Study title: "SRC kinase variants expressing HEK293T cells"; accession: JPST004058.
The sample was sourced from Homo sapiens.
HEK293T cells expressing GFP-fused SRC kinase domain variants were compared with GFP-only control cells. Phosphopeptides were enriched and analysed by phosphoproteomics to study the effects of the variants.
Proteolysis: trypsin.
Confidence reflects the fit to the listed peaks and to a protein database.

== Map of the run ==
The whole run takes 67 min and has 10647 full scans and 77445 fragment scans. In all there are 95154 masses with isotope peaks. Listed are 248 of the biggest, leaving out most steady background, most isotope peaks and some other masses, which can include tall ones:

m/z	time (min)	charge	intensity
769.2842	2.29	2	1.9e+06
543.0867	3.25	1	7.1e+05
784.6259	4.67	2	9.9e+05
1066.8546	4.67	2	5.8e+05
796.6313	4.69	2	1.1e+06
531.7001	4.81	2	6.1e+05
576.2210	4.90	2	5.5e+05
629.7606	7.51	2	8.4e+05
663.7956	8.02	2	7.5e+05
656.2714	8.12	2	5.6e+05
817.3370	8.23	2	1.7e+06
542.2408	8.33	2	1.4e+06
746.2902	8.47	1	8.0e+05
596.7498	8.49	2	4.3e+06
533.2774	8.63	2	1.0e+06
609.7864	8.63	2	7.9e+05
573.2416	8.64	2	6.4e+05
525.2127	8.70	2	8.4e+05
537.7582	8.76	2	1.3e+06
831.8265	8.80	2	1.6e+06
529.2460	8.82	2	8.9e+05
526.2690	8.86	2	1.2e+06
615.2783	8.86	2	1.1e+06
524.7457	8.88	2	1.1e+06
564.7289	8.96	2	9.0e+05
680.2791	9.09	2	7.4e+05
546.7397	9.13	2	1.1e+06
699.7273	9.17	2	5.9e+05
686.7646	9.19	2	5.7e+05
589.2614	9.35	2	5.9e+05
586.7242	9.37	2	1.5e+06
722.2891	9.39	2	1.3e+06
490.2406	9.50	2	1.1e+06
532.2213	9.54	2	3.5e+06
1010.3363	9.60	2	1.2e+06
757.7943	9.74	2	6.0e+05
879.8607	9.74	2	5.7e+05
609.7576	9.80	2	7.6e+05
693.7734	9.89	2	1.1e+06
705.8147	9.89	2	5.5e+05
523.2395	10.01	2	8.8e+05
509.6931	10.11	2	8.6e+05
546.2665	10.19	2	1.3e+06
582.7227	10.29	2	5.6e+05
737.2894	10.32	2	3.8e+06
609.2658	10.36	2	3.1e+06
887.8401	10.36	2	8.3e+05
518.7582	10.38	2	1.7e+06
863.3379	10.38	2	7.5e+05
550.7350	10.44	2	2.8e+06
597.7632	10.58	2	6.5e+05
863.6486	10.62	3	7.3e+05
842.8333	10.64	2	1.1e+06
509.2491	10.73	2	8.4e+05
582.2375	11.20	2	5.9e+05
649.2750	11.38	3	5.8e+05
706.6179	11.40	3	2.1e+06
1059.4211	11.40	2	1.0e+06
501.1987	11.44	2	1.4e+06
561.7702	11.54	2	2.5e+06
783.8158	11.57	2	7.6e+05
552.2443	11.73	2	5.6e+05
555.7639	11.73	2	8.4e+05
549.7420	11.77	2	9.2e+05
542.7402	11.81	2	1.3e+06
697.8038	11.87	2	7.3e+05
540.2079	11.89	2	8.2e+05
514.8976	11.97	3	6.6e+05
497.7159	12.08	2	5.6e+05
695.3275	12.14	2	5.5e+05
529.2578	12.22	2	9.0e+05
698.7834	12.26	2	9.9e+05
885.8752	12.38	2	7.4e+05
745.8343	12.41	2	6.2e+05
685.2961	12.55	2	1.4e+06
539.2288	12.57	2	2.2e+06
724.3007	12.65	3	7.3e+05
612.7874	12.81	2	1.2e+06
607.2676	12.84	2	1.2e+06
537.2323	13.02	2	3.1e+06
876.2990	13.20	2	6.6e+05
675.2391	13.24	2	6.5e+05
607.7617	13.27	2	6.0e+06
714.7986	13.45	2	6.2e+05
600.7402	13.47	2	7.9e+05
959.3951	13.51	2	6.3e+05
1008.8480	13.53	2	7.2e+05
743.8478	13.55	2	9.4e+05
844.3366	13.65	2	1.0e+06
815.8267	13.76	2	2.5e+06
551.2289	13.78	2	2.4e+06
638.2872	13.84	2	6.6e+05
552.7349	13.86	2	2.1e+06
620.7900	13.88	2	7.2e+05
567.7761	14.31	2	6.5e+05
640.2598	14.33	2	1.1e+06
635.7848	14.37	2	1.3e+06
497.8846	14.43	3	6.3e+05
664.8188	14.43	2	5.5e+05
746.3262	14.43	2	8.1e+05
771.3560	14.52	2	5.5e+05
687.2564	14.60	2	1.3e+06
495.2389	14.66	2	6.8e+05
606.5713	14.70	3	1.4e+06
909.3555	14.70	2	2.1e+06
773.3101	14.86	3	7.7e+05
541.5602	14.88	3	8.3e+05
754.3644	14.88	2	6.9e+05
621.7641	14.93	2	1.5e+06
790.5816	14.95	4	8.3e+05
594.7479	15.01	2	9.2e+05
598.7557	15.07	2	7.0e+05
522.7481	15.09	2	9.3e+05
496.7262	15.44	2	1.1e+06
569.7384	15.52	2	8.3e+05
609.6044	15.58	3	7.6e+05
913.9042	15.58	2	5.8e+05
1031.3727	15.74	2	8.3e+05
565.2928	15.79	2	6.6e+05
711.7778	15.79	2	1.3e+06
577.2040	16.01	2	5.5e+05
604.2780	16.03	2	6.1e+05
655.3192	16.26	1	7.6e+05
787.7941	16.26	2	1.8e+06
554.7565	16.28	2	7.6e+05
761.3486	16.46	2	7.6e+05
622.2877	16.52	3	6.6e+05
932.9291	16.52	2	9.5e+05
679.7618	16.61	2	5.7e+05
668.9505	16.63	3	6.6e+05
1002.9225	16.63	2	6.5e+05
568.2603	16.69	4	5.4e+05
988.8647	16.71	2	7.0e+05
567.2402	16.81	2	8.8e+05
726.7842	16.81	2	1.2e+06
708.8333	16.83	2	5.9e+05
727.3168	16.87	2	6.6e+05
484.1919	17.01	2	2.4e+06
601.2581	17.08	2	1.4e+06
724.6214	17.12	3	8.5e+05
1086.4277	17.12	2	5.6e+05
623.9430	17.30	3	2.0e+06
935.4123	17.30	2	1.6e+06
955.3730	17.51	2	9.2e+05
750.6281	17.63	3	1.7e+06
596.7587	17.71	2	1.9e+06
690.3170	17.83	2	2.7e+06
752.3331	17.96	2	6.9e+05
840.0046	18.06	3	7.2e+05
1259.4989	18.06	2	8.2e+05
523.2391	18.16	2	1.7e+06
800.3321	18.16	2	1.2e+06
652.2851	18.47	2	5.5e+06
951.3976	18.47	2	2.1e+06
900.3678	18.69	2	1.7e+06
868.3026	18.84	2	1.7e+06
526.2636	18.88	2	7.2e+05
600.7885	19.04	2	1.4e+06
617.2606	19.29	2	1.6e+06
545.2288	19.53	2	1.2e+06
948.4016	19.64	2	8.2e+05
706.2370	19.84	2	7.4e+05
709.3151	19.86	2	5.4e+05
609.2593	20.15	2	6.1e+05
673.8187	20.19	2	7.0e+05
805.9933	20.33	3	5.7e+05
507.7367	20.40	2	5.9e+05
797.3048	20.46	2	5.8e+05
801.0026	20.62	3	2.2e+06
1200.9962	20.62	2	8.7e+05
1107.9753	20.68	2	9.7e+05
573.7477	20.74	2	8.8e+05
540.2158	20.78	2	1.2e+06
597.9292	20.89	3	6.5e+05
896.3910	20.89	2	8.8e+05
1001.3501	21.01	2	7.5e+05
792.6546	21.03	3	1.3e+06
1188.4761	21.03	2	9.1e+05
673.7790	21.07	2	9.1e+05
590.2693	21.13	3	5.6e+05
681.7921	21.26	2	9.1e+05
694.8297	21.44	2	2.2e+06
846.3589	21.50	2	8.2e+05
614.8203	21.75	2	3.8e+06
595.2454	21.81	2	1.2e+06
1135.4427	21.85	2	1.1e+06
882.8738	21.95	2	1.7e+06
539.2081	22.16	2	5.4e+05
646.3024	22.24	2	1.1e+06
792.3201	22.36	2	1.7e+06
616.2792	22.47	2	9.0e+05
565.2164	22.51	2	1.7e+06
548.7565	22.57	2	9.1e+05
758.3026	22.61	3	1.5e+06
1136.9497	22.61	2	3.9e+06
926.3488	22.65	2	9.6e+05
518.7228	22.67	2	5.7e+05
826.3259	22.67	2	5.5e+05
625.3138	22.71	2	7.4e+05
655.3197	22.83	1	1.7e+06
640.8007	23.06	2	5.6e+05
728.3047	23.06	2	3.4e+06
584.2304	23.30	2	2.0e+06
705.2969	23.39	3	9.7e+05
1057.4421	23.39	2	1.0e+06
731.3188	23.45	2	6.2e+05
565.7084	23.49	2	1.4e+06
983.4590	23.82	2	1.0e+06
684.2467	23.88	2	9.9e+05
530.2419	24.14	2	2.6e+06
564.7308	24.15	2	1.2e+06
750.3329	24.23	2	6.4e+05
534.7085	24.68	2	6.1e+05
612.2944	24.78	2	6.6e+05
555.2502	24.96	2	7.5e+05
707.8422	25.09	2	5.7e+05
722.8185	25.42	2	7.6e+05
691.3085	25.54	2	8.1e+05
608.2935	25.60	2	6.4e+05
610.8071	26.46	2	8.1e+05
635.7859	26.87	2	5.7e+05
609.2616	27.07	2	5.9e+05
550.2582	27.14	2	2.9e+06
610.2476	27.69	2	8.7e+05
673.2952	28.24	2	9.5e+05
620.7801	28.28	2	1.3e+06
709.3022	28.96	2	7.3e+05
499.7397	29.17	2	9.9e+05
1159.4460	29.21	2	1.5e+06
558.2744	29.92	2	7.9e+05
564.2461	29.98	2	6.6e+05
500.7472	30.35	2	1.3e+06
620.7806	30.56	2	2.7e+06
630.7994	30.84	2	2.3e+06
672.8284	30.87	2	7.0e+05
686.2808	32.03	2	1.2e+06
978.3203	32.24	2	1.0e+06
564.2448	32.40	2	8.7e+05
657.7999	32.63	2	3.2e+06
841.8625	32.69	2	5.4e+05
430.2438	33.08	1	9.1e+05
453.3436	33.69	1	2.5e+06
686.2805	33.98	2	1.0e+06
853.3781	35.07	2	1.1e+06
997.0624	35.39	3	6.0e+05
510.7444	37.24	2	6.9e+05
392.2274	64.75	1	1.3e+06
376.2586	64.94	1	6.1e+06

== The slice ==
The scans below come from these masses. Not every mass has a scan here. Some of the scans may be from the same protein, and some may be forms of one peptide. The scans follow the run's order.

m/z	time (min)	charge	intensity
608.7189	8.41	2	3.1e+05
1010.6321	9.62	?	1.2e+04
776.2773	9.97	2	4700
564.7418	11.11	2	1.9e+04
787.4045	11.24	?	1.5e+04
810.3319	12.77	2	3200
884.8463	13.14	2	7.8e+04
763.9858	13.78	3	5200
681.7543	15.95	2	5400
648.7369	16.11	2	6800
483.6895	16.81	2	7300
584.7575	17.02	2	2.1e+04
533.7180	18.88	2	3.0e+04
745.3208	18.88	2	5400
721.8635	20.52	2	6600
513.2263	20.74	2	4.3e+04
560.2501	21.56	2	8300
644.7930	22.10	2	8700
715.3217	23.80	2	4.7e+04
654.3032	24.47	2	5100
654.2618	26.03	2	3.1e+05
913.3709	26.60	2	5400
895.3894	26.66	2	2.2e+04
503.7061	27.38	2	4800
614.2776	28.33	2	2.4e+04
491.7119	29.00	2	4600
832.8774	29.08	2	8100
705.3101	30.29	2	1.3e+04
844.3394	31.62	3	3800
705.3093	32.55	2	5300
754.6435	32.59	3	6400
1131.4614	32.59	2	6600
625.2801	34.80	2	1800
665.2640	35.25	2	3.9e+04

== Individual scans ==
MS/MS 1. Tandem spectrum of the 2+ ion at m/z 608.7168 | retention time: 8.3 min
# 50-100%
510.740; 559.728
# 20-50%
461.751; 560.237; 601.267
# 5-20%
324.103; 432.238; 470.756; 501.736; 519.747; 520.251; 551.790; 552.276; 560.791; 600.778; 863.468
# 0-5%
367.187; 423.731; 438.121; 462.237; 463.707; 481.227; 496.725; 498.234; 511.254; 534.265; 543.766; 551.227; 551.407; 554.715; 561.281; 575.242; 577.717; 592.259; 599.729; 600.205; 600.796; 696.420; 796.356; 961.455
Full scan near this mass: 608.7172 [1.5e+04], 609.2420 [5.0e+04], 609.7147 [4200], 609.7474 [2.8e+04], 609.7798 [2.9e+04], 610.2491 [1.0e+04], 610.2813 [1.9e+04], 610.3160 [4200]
Fragment annotation: {"559.728": "precursor-H3PO4(2+)", "600.205": "precursor-NH3(2+)"}
Candidate: C(cam)SY(ph)IS(ph)RDR (confidence 25%) / C(cam)S(ph)Y(ph)ISRDR (confidence 15%) / C(cam)S(ph)YIS(ph)RDR (confidence 15%)
Protein: Pappalysin-1 (PAPPA, Q13219), if the peptide is right

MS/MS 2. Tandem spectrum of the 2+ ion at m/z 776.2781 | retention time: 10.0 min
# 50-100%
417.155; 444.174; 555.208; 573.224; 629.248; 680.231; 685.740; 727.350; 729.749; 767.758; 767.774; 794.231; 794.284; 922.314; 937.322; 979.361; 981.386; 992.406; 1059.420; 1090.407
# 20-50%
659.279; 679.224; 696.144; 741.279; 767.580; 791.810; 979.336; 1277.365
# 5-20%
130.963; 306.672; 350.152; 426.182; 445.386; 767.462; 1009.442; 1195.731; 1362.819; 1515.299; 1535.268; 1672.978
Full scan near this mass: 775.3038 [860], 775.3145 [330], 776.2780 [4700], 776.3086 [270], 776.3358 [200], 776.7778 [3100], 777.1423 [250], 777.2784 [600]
Fragment annotation: {"444.174": "b4", "555.208": "b5-H2O", "679.224": "y4", "767.758": "precursor-NH3(2+)", "922.314": "y6", "979.336": "y7"}
Candidate: EQDAEGQDY(ph)C(cam)TR (confidence 90%)
Protein: Schlafen family member 11 (SLFN11, Q7Z7L1) (or a close relative)

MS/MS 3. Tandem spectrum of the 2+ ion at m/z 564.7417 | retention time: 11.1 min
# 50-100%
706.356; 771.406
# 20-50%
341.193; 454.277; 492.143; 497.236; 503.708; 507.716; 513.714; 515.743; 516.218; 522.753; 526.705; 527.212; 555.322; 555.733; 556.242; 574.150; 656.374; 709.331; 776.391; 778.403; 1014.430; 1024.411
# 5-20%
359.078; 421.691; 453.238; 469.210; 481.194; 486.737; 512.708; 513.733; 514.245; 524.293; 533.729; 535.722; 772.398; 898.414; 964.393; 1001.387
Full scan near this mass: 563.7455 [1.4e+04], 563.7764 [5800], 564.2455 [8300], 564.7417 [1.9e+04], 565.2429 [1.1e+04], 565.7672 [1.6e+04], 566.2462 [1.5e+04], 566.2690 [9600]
Fragment annotation: {"341.193": "y3", "454.277": "y4", "507.716": "y8(2+)", "515.743": "precursor-H3PO4(2+)", "555.322": "y5", "555.733": "precursor-H2O(2+)", "574.150": "b4", "656.374": "y6", "771.406": "y7", "1014.430": "y8"}
Candidate: NY(ph)DTTIHGK (confidence 99%)
Protein: Unconventional myosin-Id (MYO1D, O94832)

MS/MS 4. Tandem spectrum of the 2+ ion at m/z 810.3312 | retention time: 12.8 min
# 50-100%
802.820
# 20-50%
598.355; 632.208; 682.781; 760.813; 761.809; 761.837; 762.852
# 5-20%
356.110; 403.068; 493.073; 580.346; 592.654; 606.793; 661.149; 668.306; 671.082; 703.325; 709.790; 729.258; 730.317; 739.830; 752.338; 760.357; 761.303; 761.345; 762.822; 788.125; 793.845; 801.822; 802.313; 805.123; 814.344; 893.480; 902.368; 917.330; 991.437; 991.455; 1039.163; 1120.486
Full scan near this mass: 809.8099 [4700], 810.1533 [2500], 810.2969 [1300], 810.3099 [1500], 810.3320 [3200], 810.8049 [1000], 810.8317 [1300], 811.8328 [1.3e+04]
Fragment annotation: {"703.325": "b7", "761.345": "precursor-H3PO4(2+)", "801.822": "precursor-NH3(2+)", "917.330": "y8"}
Candidate: TTDGSLQNTSSEGS(ph)R (confidence 20%) / TTDGSLQNTSS(ph)EGSR (confidence 20%) / TTDGSLQNTS(ph)SEGSR (confidence 15%) / TTDGSLQNT(ph)SSEGSR (confidence 5%)
Protein: Isoform 1 of Fragile X messenger ribonucleoprotein 1 (FMR1, Q06787-2), if the peptide is right

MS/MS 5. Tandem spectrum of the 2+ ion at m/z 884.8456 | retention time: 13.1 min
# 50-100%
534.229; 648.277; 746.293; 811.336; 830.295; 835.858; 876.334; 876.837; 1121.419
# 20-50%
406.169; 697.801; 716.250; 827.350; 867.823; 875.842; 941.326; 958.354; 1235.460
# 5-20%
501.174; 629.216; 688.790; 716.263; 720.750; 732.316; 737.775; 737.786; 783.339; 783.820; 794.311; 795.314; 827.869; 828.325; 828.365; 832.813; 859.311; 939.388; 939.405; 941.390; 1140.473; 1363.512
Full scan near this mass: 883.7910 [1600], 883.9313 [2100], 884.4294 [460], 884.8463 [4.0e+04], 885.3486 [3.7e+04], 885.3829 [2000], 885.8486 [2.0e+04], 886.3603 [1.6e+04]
Fragment annotation: {"406.169": "b3", "534.229": "b4", "629.216": "y5", "648.277": "b5", "716.250": "y6", "732.316": "y7-H3PO4", "737.775": "y12-NH3(2+)", "746.293": "y12(2+)", "783.339": "a6", "794.311": "b6-NH3", "811.336": "b6", "830.295": "y7", "835.858": "precursor-H3PO4(2+)", "875.842": "precursor-H2O(2+)", "876.334": "precursor-NH3(2+)", "876.837": "precursor-NH3(2+) 13C", "939.388": "b7", "941.326": "y8-NH3", "958.354": "y8", "1121.419": "y9", "1140.473": "b9", "1235.460": "y10", "1363.512": "y11"}
Candidate: NYQQNYQNSES(ph)GEK (confidence 98%)
Protein: Y-box-binding protein 1 (YBX1, P67809)

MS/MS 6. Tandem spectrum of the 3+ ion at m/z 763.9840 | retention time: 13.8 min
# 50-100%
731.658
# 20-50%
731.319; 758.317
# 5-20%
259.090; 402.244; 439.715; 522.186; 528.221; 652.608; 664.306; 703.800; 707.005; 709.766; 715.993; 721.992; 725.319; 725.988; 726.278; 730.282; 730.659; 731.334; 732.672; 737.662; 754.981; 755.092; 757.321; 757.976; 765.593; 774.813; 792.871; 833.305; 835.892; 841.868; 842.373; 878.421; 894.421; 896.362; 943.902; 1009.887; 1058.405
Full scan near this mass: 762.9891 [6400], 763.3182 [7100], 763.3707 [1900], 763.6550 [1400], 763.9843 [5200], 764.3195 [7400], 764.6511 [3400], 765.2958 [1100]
Fragment annotation: {"402.244": "y3", "439.715": "y7(2+)", "522.186": "b5", "731.319": "precursor-H3PO4(3+)", "731.658": "precursor-H3PO4(3+) 13C", "757.976": "precursor-H2O(3+)", "758.317": "precursor-NH3(3+)", "792.871": "y16-NH3(2+)", "835.892": "y17-H3PO4(2+)", "878.421": "y7", "1058.405": "b21(2+)"}
Candidate: DSSTMS(ph)HTVAGGGSGDHSHQVR (confidence 25%) / DSSTMSHTVAGGGS(ph)GDHSHQVR (confidence 20%) / DSSTMSHT(ph)VAGGGSGDHSHQVR (confidence 10%) / DSSTMSHTVAGGGSGDHS(ph)HQVR (confidence 5%)
Protein: Protein kinase C iota type (PRKCI, P41743), if the peptide is right

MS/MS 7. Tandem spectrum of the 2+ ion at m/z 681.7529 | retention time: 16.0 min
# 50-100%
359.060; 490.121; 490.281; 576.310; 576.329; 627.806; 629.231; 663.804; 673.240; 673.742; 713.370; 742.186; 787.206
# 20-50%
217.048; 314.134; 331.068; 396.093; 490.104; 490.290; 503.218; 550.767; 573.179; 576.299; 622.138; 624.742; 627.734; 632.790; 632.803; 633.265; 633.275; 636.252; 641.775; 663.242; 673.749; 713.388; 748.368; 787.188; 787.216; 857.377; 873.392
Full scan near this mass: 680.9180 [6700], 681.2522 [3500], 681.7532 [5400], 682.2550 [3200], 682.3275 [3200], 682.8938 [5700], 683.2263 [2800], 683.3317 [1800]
Fragment annotation: {"331.068": "a2", "359.060": "b2", "490.104": "b3", "576.310": "y5", "673.240": "precursor-NH3(2+)", "673.742": "precursor-NH3(2+) 13C", "713.370": "y6", "787.188": "b5", "873.392": "y7"}
Candidate: DY(ph)MC(cam)HSSLNR (confidence 90%)
Protein: Zinc finger protein 709 (ZNF709, Q8N972)

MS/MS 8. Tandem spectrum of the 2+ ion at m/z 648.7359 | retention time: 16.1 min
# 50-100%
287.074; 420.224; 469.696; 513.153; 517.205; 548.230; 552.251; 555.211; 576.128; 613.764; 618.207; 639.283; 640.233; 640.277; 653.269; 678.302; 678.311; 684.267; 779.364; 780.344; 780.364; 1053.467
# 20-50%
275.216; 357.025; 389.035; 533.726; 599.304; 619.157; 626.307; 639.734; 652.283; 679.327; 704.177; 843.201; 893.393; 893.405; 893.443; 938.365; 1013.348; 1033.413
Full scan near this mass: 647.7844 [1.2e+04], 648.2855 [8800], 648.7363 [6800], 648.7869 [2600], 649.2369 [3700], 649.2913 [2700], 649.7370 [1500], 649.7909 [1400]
Fragment annotation: {"420.224": "y3", "619.157": "b4", "639.734": "precursor-H2O(2+)", "640.233": "precursor-NH3(2+)", "678.311": "y5", "779.364": "y6", "893.405": "y7"}
Candidate: Y(ph)C(cam)NTEEC(cam)LK (confidence 99%)
Protein: AT-rich interactive domain-containing protein 4B (ARID4B, Q4LE39)

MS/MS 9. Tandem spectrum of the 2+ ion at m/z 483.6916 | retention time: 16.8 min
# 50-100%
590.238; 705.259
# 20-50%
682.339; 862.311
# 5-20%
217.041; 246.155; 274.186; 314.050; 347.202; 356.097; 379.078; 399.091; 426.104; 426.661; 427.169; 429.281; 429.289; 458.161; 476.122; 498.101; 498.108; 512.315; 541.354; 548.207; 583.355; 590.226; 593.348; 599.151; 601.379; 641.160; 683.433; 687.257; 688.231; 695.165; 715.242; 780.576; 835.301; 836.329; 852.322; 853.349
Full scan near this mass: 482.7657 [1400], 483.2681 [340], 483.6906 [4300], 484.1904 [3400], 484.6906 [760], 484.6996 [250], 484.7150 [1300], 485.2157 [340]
Fragment annotation: {"246.155": "y2", "347.202": "y3", "426.661": "y6(2+)", "590.238": "y4", "687.257": "y5-H2O", "688.231": "y5-NH3", "705.259": "y5", "835.301": "y6-NH3", "852.322": "y6"}
Candidate: NFDY(ph)TAR (confidence 99%)
Protein: ATP-dependent RNA helicase DHX29 (DHX29, Q7Z478)

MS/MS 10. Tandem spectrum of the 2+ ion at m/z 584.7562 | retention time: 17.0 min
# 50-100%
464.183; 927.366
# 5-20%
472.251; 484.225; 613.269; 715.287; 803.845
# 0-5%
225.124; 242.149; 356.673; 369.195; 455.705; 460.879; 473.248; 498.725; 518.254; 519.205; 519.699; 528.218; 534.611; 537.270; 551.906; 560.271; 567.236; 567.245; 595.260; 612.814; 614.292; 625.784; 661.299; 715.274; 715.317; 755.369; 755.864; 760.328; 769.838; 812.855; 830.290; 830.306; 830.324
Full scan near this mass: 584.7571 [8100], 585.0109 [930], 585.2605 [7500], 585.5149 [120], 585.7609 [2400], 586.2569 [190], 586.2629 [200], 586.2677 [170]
Fragment annotation: {"225.124": "b2-NH3", "242.149": "b2", "464.183": "y7(2+)", "472.251": "y4", "519.205": "y8-H2O(2+)", "519.699": "y8-NH3(2+)", "528.218": "y8(2+)", "715.287": "y5", "830.306": "y6", "927.366": "y7"}
Candidate: IQPDY(ph)PAER (confidence 99%)
Protein: Histone deacetylase complex subunit SAP130 (SAP130, Q9H0E3)

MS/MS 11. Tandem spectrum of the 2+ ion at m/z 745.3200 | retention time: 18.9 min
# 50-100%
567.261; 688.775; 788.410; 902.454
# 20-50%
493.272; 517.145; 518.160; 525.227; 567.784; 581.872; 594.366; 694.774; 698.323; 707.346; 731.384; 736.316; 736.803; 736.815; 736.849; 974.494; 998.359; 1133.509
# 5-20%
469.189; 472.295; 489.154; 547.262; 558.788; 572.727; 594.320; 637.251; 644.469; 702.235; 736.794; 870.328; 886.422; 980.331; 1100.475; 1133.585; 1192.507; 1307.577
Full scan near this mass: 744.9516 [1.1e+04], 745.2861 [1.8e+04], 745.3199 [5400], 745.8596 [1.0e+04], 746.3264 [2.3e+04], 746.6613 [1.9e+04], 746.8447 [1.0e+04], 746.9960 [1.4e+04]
Fragment annotation: {"489.154": "a3", "493.272": "y4", "517.145": "b3", "567.261": "y10(2+)", "572.727": "b9(2+)", "594.320": "y5", "688.775": "y11(2+)", "702.235": "b5", "731.384": "y6", "736.316": "precursor-H2O(2+)", "736.803": "precursor-NH3(2+)", "736.815": "precursor-H2O(2+) 13C", "788.410": "y7", "902.454": "y8", "980.331": "b8-NH3", "1133.509": "y10"}
Candidate: LY(ph)C(cam)ANGHTFQAK (confidence 99%)
Protein: Protein kinase C iota type (PRKCI, P41743)

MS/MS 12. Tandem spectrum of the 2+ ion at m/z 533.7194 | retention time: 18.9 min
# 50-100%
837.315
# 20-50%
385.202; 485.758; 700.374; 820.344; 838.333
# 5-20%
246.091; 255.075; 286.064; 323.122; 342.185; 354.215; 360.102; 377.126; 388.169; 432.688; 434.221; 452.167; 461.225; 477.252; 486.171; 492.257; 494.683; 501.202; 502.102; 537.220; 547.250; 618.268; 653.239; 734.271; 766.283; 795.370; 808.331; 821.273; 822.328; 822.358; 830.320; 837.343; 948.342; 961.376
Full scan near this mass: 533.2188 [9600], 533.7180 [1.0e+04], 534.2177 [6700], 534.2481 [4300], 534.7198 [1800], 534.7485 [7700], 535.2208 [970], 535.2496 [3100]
Fragment annotation: {"537.220": "y3", "766.283": "y5", "837.315": "y6", "948.342": "y7-NH3"}
Candidate: TQANDY(ph)FK (confidence 90%)
Protein: Serine/threonine-protein phosphatase 5 (PPP5C, P53041)

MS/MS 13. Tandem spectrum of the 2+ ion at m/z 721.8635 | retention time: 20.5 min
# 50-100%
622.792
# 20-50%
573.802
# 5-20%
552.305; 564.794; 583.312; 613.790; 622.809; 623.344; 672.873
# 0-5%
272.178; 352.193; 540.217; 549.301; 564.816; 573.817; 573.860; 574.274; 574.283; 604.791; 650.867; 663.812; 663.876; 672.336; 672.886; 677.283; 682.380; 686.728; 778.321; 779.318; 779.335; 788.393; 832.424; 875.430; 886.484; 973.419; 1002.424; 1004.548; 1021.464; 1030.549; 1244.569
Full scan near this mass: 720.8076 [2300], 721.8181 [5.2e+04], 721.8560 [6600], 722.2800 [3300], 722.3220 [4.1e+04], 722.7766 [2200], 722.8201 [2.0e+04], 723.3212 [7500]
Fragment annotation: {"540.217": "y4", "552.305": "b5", "573.802": "y10-H3PO4(2+)", "574.274": "y9(2+)", "613.790": "y10-H2O(2+)", "622.792": "y10(2+)", "623.344": "y11-H3PO4(2+)", "663.812": "y11-NH3(2+)", "672.336": "y11(2+)", "672.873": "precursor-H3PO4(2+)", "677.283": "y5", "778.321": "y6", "779.318": "y6 13C", "886.484": "b8-NH3", "1002.424": "y8-NH3", "1004.548": "b9", "1244.569": "y10"}
Candidate: VVPQQITHTS(ph)PR (confidence 98%)
Protein: Histone deacetylase complex subunit SAP130 (SAP130, Q9H0E3)

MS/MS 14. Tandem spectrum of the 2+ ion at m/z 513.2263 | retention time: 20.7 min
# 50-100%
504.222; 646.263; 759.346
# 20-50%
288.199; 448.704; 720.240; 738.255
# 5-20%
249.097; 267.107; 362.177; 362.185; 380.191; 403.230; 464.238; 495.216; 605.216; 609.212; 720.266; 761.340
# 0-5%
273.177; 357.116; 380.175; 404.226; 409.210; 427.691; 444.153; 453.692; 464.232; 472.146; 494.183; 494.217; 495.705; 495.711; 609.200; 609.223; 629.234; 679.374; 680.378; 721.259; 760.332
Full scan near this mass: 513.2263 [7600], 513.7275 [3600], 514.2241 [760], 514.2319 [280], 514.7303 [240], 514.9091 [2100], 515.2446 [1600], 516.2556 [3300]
Fragment annotation: {"249.097": "b2-H2O", "267.107": "b2", "288.199": "y2", "362.185": "b3-H2O", "380.175": "y5(2+)", "380.191": "b3", "403.230": "y3", "448.704": "y6(2+)", "464.238": "precursor-H3PO4(2+)", "472.146": "IY(ph)D internal", "494.183": "HIY(ph) internal", "504.222": "precursor-H2O(2+)", "605.216": "b4-H2O", "629.234": "y4-NH3", "646.263": "y4", "720.240": "b5-H2O", "738.255": "b5", "759.346": "y5"}
Candidate: EHIY(ph)DLR (confidence 99%)
Protein: Clathrin interactor 1 (CLINT1, Q14677)

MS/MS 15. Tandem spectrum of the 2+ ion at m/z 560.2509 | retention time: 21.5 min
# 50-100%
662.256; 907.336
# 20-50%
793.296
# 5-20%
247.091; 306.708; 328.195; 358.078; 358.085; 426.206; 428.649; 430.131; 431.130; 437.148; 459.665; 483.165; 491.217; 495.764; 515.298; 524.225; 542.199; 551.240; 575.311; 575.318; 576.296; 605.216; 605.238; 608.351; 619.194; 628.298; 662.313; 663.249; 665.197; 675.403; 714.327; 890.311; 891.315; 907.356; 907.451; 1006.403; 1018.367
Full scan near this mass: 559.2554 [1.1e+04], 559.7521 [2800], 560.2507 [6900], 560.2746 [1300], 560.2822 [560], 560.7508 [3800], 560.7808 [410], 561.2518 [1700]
Fragment annotation: {"358.078": "GGY(ph) internal", "551.240": "precursor-H2O(2+)", "605.238": "y5", "662.256": "y6", "793.296": "y7", "890.311": "y8-NH3", "907.336": "y8", "1006.403": "y9"}
Candidate: LVNMGGY(ph)TGK (confidence 99%)
Protein: Schlafen family member 11 (SLFN11, Q7Z7L1) (or a close relative)

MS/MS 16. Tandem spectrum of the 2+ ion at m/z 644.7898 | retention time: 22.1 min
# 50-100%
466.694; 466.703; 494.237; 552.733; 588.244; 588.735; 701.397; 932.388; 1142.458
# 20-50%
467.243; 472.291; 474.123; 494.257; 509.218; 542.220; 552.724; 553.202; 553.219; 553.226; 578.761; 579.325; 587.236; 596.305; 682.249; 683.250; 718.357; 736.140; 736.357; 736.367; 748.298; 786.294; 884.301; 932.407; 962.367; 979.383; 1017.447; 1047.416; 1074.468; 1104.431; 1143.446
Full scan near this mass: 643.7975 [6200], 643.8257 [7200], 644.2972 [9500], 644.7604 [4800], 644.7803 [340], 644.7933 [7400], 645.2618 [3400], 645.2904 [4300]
Fragment annotation: {"466.703": "y6(2+)", "494.237": "b5", "552.724": "y8(2+)", "553.202": "y3", "588.244": "y9(2+)", "682.249": "y4", "718.357": "b7-H2O", "736.367": "b7", "932.388": "y6", "979.383": "b8", "1047.416": "y7", "1104.431": "y8", "1142.458": "b9"}
Candidate: LAGDHIEY(ph)YK (confidence 65%) / LAGDHIEYY(ph)K (confidence 25%)
Protein: Mitochondrial inner membrane protein OXA1L (OXA1L, Q15070)

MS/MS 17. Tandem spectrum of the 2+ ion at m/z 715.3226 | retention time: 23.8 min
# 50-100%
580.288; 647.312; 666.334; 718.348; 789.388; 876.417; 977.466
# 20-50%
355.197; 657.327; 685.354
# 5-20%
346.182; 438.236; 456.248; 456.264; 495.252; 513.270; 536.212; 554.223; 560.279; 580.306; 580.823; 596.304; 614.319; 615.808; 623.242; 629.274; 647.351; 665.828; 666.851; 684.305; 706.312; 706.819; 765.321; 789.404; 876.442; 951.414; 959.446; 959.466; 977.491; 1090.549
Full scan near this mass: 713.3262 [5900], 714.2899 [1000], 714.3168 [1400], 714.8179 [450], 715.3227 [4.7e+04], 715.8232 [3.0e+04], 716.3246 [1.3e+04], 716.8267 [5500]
Fragment annotation: {"346.182": "y3", "355.197": "b4-H3PO4", "456.248": "b5-H3PO4", "536.212": "b5-H2O", "554.223": "b5", "560.279": "y5", "580.288": "y12-H3PO4(2+)", "614.319": "b7-H3PO4", "615.808": "y13-H3PO4(2+)", "623.242": "b6-H2O", "629.274": "y12(2+)", "647.312": "y6", "666.334": "precursor-H3PO4(2+)", "685.354": "b8-H3PO4", "706.312": "precursor-H2O(2+)", "706.819": "precursor-H2O(2+) 13C", "718.348": "y7", "765.321": "b8-H2O", "789.388": "y8", "876.417": "y9", "951.414": "b10-H2O", "959.446": "y10-H2O", "977.466": "y10", "1090.549": "y11"}
Candidate: TAS(ph)LTSAASVDGNR (confidence 95%)
Protein: Protein NDRG2 (NDRG2, Q9UN36)

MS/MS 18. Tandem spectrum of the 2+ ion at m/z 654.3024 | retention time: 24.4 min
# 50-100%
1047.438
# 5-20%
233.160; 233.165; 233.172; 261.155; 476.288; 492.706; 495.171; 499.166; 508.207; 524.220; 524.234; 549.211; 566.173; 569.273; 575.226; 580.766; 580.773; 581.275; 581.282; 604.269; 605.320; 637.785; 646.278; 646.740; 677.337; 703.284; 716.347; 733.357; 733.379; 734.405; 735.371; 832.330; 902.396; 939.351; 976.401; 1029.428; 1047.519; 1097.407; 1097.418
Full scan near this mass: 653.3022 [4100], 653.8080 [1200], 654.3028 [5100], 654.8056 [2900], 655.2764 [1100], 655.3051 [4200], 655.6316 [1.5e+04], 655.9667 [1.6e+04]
Fragment annotation: {"233.165": "a2", "261.155": "b2", "524.220": "y8(2+)", "575.226": "b4", "580.766": "y9(2+)", "605.320": "y5", "703.284": "b5", "716.347": "y6-NH3", "733.379": "y6", "832.330": "b6", "976.401": "y7", "1029.428": "y8-H2O", "1047.438": "y8"}
Candidate: FIAY(ph)QETVEK (confidence 99%)
Protein: HEAT repeat-containing protein 3 (HEATR3, Q7Z4Q2)

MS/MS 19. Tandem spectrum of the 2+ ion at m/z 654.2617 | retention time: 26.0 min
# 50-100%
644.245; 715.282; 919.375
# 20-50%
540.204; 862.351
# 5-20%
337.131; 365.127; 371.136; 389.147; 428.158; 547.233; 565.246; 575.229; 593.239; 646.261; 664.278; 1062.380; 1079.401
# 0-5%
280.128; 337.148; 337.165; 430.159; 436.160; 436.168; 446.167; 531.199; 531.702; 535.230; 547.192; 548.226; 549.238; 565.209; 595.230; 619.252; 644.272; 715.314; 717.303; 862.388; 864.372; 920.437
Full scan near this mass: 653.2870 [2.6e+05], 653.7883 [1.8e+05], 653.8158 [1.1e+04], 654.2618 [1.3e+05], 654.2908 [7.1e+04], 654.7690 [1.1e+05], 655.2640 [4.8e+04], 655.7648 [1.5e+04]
Fragment annotation: {"365.127": "C(cam)GF internal", "371.136": "b3-H2O", "389.147": "b3", "428.158": "b4-H2O", "436.168": "C(cam)GFA internal", "446.167": "b4", "531.199": "y8-H2O(2+)", "540.204": "y8(2+)", "547.192": "y3", "565.246": "a5", "575.229": "b5-H2O", "593.239": "b5", "644.245": "y4", "646.261": "b6-H2O", "664.278": "b6", "715.282": "y5", "862.351": "y6", "919.375": "y7", "1062.380": "y8-NH3", "1079.401": "y8"}
Candidate: EVC(cam)GFAPY(ph)ER (confidence 99%)
Protein: Large ribosomal subunit protein eL36 (RPL36, Q9Y3U8)

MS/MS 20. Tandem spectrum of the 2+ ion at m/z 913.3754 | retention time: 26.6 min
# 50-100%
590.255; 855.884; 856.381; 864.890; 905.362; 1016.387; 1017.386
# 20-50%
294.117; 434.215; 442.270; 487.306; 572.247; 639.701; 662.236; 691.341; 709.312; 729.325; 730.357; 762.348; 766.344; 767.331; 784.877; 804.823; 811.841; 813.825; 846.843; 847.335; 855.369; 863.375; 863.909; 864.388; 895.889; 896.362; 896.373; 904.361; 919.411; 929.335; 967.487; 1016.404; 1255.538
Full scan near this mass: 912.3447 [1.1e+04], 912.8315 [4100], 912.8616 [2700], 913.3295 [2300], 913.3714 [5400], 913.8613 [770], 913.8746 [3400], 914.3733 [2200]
Fragment annotation: {"590.255": "b7-H2O", "709.312": "b8", "804.823": "y14-H2O(2+)", "813.825": "y14(2+)", "864.388": "precursor-H3PO4(2+)", "904.361": "precursor-H2O(2+)", "929.335": "y7", "1016.387": "y8", "1017.386": "y8 13C"}
Candidate: AAGFSSSTTSTS(ph)WEGNR (confidence 65%) / AAGFSSSTTS(ph)TSWEGNR (confidence 15%) / AAGFSSSTTST(ph)SWEGNR (confidence 10%)
Protein: ATP-dependent RNA helicase DHX29 (DHX29, Q7Z478)

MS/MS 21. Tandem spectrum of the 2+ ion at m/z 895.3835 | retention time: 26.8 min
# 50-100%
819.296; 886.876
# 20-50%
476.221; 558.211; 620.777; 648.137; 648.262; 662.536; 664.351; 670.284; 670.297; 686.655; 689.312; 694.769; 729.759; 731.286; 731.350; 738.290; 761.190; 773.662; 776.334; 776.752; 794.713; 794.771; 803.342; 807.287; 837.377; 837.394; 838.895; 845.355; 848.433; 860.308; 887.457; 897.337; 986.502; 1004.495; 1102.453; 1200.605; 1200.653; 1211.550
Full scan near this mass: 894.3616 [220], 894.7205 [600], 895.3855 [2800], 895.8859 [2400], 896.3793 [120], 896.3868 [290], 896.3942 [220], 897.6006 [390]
Fragment annotation: {"664.351": "y6", "670.284": "b6-H2O", "803.342": "y14(2+)", "848.433": "y8", "886.876": "precursor-NH3(2+)", "1004.495": "y10-H3PO4", "1102.453": "y10"}
Candidate: SPC(cam)ETISS(ph)PSSTLESK (confidence 55%) / SPC(cam)ETIS(ph)SPSSTLESK (confidence 35%)
Protein: Protein TANC1 (TANC1, Q9C0D5)

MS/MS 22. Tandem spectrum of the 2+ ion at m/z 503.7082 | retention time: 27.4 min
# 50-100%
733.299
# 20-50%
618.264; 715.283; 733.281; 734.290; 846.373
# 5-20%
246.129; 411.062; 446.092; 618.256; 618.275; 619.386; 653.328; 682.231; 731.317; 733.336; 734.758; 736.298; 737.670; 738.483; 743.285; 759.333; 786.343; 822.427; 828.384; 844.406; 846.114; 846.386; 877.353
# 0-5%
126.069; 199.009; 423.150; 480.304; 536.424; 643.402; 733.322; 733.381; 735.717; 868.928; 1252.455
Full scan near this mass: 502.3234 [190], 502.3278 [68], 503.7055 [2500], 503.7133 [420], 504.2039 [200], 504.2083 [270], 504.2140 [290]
Fragment annotation: {"246.129": "a2", "446.092": "DSY(ph) internal", "618.264": "y4", "715.283": "y5-H2O", "733.299": "y5", "846.373": "y6"}
Candidate: C(cam)LDSY(ph)LR (confidence 85%)
Protein: Activating signal cointegrator 1 complex subunit 2 (ASCC2, Q9H1I8)

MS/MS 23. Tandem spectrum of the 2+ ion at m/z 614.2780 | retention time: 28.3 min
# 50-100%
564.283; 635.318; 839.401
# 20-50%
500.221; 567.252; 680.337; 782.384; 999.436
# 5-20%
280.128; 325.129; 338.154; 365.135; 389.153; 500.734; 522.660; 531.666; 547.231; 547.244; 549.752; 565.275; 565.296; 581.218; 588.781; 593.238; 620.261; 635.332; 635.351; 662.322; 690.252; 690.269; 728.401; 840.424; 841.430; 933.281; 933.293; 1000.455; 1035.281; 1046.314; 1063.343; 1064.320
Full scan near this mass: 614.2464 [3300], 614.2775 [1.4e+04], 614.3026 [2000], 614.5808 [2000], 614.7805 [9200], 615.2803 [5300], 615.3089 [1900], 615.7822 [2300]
Compared with scan 19, this peptide measures about 79.97 Da lighter. Shared peaks include scan 19's b3 and b5. Shifted by that mass: scan 19's y4 to 564.283, y5 to 635.318, y6 to 782.384, y7 to 839.401, y8 to 999.436.
Fragment annotation: {"389.153": "b3", "500.221": "y8(2+)", "547.244": "y4-NH3", "549.752": "y9(2+)", "564.283": "y4", "593.238": "b5", "635.318": "y5", "782.384": "y6", "839.401": "y7", "999.436": "y8"}
Candidate: EVC(cam)GFAPYER (confidence 99%)
Protein: Large ribosomal subunit protein eL36 (RPL36, Q9Y3U8)

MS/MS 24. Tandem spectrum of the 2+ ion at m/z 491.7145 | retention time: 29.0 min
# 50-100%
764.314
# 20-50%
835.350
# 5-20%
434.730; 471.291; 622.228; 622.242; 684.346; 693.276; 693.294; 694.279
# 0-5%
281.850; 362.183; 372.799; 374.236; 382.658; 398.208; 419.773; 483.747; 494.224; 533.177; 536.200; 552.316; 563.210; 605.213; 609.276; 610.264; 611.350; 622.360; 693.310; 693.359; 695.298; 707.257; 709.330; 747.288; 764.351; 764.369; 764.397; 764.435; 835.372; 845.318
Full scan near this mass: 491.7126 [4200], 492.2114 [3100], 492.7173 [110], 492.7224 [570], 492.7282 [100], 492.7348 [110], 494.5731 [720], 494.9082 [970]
Fragment annotation: {"362.183": "y3-NH3", "382.658": "y6(2+)", "605.213": "y4-NH3", "622.242": "y4", "693.276": "y5", "747.288": "y6-NH3", "764.314": "y6", "835.350": "y7"}
Candidate: FAAAY(ph)GFR (confidence 99%)
Protein: Nuclear prelamin A recognition factor (NARF, Q9UHQ1)

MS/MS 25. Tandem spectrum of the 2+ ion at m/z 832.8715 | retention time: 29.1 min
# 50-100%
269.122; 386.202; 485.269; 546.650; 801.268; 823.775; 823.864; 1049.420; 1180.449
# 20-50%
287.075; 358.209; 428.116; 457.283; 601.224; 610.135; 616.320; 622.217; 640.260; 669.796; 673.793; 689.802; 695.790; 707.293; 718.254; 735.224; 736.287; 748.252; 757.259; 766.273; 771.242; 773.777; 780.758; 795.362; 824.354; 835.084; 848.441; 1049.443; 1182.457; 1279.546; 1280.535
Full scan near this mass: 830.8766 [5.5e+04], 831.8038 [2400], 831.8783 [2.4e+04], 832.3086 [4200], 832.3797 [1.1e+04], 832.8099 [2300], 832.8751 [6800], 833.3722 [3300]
Fragment annotation: {"269.122": "b3-H2O", "358.209": "a4", "386.202": "b4", "485.269": "b5", "616.320": "b6", "640.260": "y10(2+)", "689.802": "y11(2+)", "823.864": "precursor-H2O(2+)", "824.354": "precursor-NH3(2+)", "1049.420": "y8", "1180.449": "y9", "1279.546": "y10"}
Candidate: ATNVVMNY(ph)SEIESK (confidence 90%)
Protein: Clathrin interactor 1 (CLINT1, Q14677)

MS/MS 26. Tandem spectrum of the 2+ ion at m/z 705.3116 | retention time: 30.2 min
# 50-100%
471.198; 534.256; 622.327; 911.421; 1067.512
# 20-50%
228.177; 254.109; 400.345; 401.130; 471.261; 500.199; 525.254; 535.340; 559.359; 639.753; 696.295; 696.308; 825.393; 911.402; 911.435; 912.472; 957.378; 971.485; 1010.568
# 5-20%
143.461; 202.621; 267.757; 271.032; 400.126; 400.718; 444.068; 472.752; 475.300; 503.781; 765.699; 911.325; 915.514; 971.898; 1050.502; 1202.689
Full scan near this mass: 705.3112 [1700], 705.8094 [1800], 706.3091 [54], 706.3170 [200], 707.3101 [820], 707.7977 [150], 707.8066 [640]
Fragment annotation: {"400.126": "b3", "525.254": "y11-H2O(2+)", "534.256": "y11(2+)", "622.327": "y6", "696.308": "precursor-H2O(2+)", "911.421": "y9", "1050.502": "y11-NH3", "1067.512": "y11"}
Candidate: Y(ph)VGVSSDSVGGFR (confidence 90%)
Protein: Clathrin interactor 1 (CLINT1, Q14677)

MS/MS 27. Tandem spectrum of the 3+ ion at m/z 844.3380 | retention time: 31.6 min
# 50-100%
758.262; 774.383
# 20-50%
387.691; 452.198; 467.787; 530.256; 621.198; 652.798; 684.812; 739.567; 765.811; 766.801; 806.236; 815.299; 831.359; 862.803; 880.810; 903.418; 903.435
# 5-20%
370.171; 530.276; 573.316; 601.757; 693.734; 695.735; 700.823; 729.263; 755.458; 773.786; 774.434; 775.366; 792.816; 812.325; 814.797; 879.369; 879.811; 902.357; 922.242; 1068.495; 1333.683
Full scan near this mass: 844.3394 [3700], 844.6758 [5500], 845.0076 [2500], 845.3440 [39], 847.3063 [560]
Fragment annotation: {"387.691": "y6(2+)", "530.256": "y4", "693.734": "b11(2+)", "758.262": "b12(2+)", "765.811": "b13-H3PO4(2+)", "774.383": "y6", "814.797": "b13(2+)", "815.299": "b13(2+) 13C", "831.359": "y13(2+)", "903.418": "y7"}
Candidate: EKEDNS(ph)SEEEEEIEPFPEER (confidence 55%) / EKEDNSS(ph)EEEEEIEPFPEER (confidence 35%)
Protein: AT-rich interactive domain-containing protein 4B (ARID4B, Q4LE39)

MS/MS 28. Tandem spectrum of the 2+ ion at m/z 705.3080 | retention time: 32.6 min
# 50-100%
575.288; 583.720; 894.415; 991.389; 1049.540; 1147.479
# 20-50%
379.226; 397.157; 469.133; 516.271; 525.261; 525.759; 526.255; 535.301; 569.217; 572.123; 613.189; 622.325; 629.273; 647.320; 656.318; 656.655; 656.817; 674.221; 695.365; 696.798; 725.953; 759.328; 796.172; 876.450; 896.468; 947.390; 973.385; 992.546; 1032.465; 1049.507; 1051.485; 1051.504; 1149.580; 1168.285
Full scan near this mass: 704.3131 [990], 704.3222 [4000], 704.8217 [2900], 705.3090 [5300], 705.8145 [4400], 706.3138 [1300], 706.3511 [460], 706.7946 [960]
Fragment annotation: {"469.133": "VS(ph)SD internal", "525.261": "y11-H3PO4(2+)", "525.759": "y11-H3PO4(2+) 13C", "535.301": "y5", "575.288": "b6-H3PO4", "622.325": "y6", "656.318": "precursor-H3PO4(2+)", "656.817": "precursor-H3PO4(2+) 13C", "696.798": "precursor-NH3(2+)", "973.385": "y9-H2O", "991.389": "y9", "1049.507": "y11-H3PO4", "1147.479": "y11"}
Candidate: YVGVS(ph)SDSVGGFR (confidence 50%) / YVGVSS(ph)DSVGGFR (confidence 40%)
Protein: Clathrin interactor 1 (CLINT1, Q14677)

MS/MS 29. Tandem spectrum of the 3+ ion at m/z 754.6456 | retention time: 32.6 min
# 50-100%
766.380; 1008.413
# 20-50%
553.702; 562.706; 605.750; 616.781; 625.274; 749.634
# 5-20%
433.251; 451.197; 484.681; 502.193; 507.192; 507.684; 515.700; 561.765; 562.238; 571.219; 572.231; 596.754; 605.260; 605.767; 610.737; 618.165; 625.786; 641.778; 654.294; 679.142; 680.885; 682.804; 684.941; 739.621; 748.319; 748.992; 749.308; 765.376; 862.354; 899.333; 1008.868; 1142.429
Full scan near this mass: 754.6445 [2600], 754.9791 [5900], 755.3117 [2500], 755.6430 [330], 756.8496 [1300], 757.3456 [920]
Fragment annotation: {"507.192": "b9(2+)", "562.706": "b10-NH3(2+)", "571.219": "b10(2+)", "625.274": "y10(2+)", "765.376": "y7", "862.354": "y14(2+)", "899.333": "b8", "1008.413": "y8", "1008.868": "b17(2+)"}
Candidate: GNHETDNMNQIY(ph)GFEGEVK (confidence 90%)
Protein: Serine/threonine-protein phosphatase 5 (PPP5C, P53041)

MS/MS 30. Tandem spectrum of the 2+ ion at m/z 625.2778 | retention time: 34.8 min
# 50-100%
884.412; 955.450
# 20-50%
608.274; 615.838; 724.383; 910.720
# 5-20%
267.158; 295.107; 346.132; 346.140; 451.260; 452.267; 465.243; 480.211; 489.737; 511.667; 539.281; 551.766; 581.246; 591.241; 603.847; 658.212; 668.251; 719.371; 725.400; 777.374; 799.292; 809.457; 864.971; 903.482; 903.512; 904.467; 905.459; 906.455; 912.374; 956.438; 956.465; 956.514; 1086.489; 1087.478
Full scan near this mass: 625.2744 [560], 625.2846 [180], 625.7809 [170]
Fragment annotation: {"295.107": "b2", "451.260": "y3", "724.383": "y5", "799.292": "b6", "884.412": "y6", "912.374": "b7", "955.450": "y7", "1086.489": "y8"}
Candidate: YMAC(cam)C(cam)LLYR (confidence 90%)
Protein: Tubulin alpha-1B chain (TUBA1B, P68363) (or a close relative)

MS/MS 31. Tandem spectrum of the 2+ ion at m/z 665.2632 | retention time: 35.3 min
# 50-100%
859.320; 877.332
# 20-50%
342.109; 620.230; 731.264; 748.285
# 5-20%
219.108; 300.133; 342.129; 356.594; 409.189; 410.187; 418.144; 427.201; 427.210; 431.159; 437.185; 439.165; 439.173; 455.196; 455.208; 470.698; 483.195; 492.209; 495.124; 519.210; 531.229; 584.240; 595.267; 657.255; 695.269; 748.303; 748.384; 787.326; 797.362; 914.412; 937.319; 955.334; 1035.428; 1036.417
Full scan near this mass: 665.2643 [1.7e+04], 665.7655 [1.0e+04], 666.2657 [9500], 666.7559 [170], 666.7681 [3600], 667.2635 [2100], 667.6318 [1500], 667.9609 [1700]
Fragment annotation: {"418.144": "y2", "531.229": "y3", "787.326": "y5-NH3", "1035.428": "y7"}
Candidate: YMAC(cam)C(cam)LLY(ph)R (confidence 90%)
Protein: Tubulin alpha-1B chain (TUBA1B, P68363) (or a close relative)

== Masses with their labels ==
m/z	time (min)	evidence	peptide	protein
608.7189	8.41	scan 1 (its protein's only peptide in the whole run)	C(cam)SY(ph)IS(ph)RDR (only a guess)	PAPPA, if the peptide is right (rests on one peptide)
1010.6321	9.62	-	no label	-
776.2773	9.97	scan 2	EQDAEGQDY(ph)C(cam)TR	SLFN11 (or a close relative)
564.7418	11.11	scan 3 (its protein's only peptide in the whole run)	NY(ph)DTTIHGK	MYO1D (rests on one peptide)
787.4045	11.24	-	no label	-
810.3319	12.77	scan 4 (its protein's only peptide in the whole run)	TTDGSLQNTSSEGS(ph)R (only a guess)	FMR1, if the peptide is right (rests on one peptide)
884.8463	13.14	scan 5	NYQQNYQNSES(ph)GEK	YBX1
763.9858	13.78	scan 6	DSSTMS(ph)HTVAGGGSGDHSHQVR (only a guess)	PRKCI, if the peptide is right
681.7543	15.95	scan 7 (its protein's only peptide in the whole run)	DY(ph)MC(cam)HSSLNR	ZNF709 (rests on one peptide)
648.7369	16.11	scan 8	Y(ph)C(cam)NTEEC(cam)LK	ARID4B
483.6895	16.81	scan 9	NFDY(ph)TAR	DHX29
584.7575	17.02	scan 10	IQPDY(ph)PAER	SAP130
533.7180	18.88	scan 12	TQANDY(ph)FK	PPP5C
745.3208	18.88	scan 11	LY(ph)C(cam)ANGHTFQAK	PRKCI
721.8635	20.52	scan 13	VVPQQITHTS(ph)PR	SAP130
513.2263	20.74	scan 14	EHIY(ph)DLR	CLINT1
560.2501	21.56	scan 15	LVNMGGY(ph)TGK	SLFN11 (or a close relative)
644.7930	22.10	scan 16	LAGDHIEY(ph)YK (site uncertain)	OXA1L
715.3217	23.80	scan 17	TAS(ph)LTSAASVDGNR	NDRG2
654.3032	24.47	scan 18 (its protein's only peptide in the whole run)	FIAY(ph)QETVEK	HEATR3 (rests on one peptide)
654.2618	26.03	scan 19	EVC(cam)GFAPY(ph)ER	RPL36
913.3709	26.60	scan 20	AAGFSSSTTSTS(ph)WEGNR (site uncertain)	DHX29
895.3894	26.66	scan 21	SPC(cam)ETISS(ph)PSSTLESK (site uncertain)	TANC1
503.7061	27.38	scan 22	C(cam)LDSY(ph)LR	ASCC2
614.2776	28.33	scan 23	EVC(cam)GFAPYER	RPL36
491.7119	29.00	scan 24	FAAAY(ph)GFR	NARF
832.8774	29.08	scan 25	ATNVVMNY(ph)SEIESK	CLINT1
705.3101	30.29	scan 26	Y(ph)VGVSSDSVGGFR	CLINT1
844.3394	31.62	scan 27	EKEDNS(ph)SEEEEEIEPFPEER (site uncertain)	ARID4B
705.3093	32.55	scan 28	YVGVS(ph)SDSVGGFR (site uncertain)	CLINT1
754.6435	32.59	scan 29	GNHETDNMNQIY(ph)GFEGEVK	PPP5C
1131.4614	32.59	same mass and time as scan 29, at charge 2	GNHETDNMNQIY(ph)GFEGEVK	PPP5C
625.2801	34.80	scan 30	YMAC(cam)C(cam)LLYR	TUBA1B (or a close relative)
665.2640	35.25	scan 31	YMAC(cam)C(cam)LLY(ph)R	TUBA1B (or a close relative)

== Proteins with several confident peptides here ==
- Scans 2 and 15: 2 peptides of Schlafen family member 11 (SLFN11, Q7Z7L1). These scans cover residues 478-489 and 498-507 of its 901 residues. Each could also come from a close relative.
- Scans 8 and 27: 2 peptides of AT-rich interactive domain-containing protein 4B (ARID4B, Q4LE39). These scans cover residues 290-309 and 827-835 of its 1312 residues.
- Scans 9 and 20: 2 peptides of ATP-dependent RNA helicase DHX29 (DHX29, Q7Z478). These scans cover residues 366-372 and 1187-1203 of its 1369 residues.
- Scans 10 and 13: 2 peptides of Histone deacetylase complex subunit SAP130 (SAP130, Q9H0E3). These scans cover residues 433-453 of its 1048 residues.
- Scans 12 and 29: 2 peptides of Serine/threonine-protein phosphatase 5 (PPP5C, P53041). These scans cover residues 33-40 and 302-320 of its 499 residues.
- Scans 14, 25, 26 and 28: 3 peptides of Clathrin interactor 1 (CLINT1, Q14677). These scans cover residues 14-27, 103-109 and 159-171 of its 625 residues.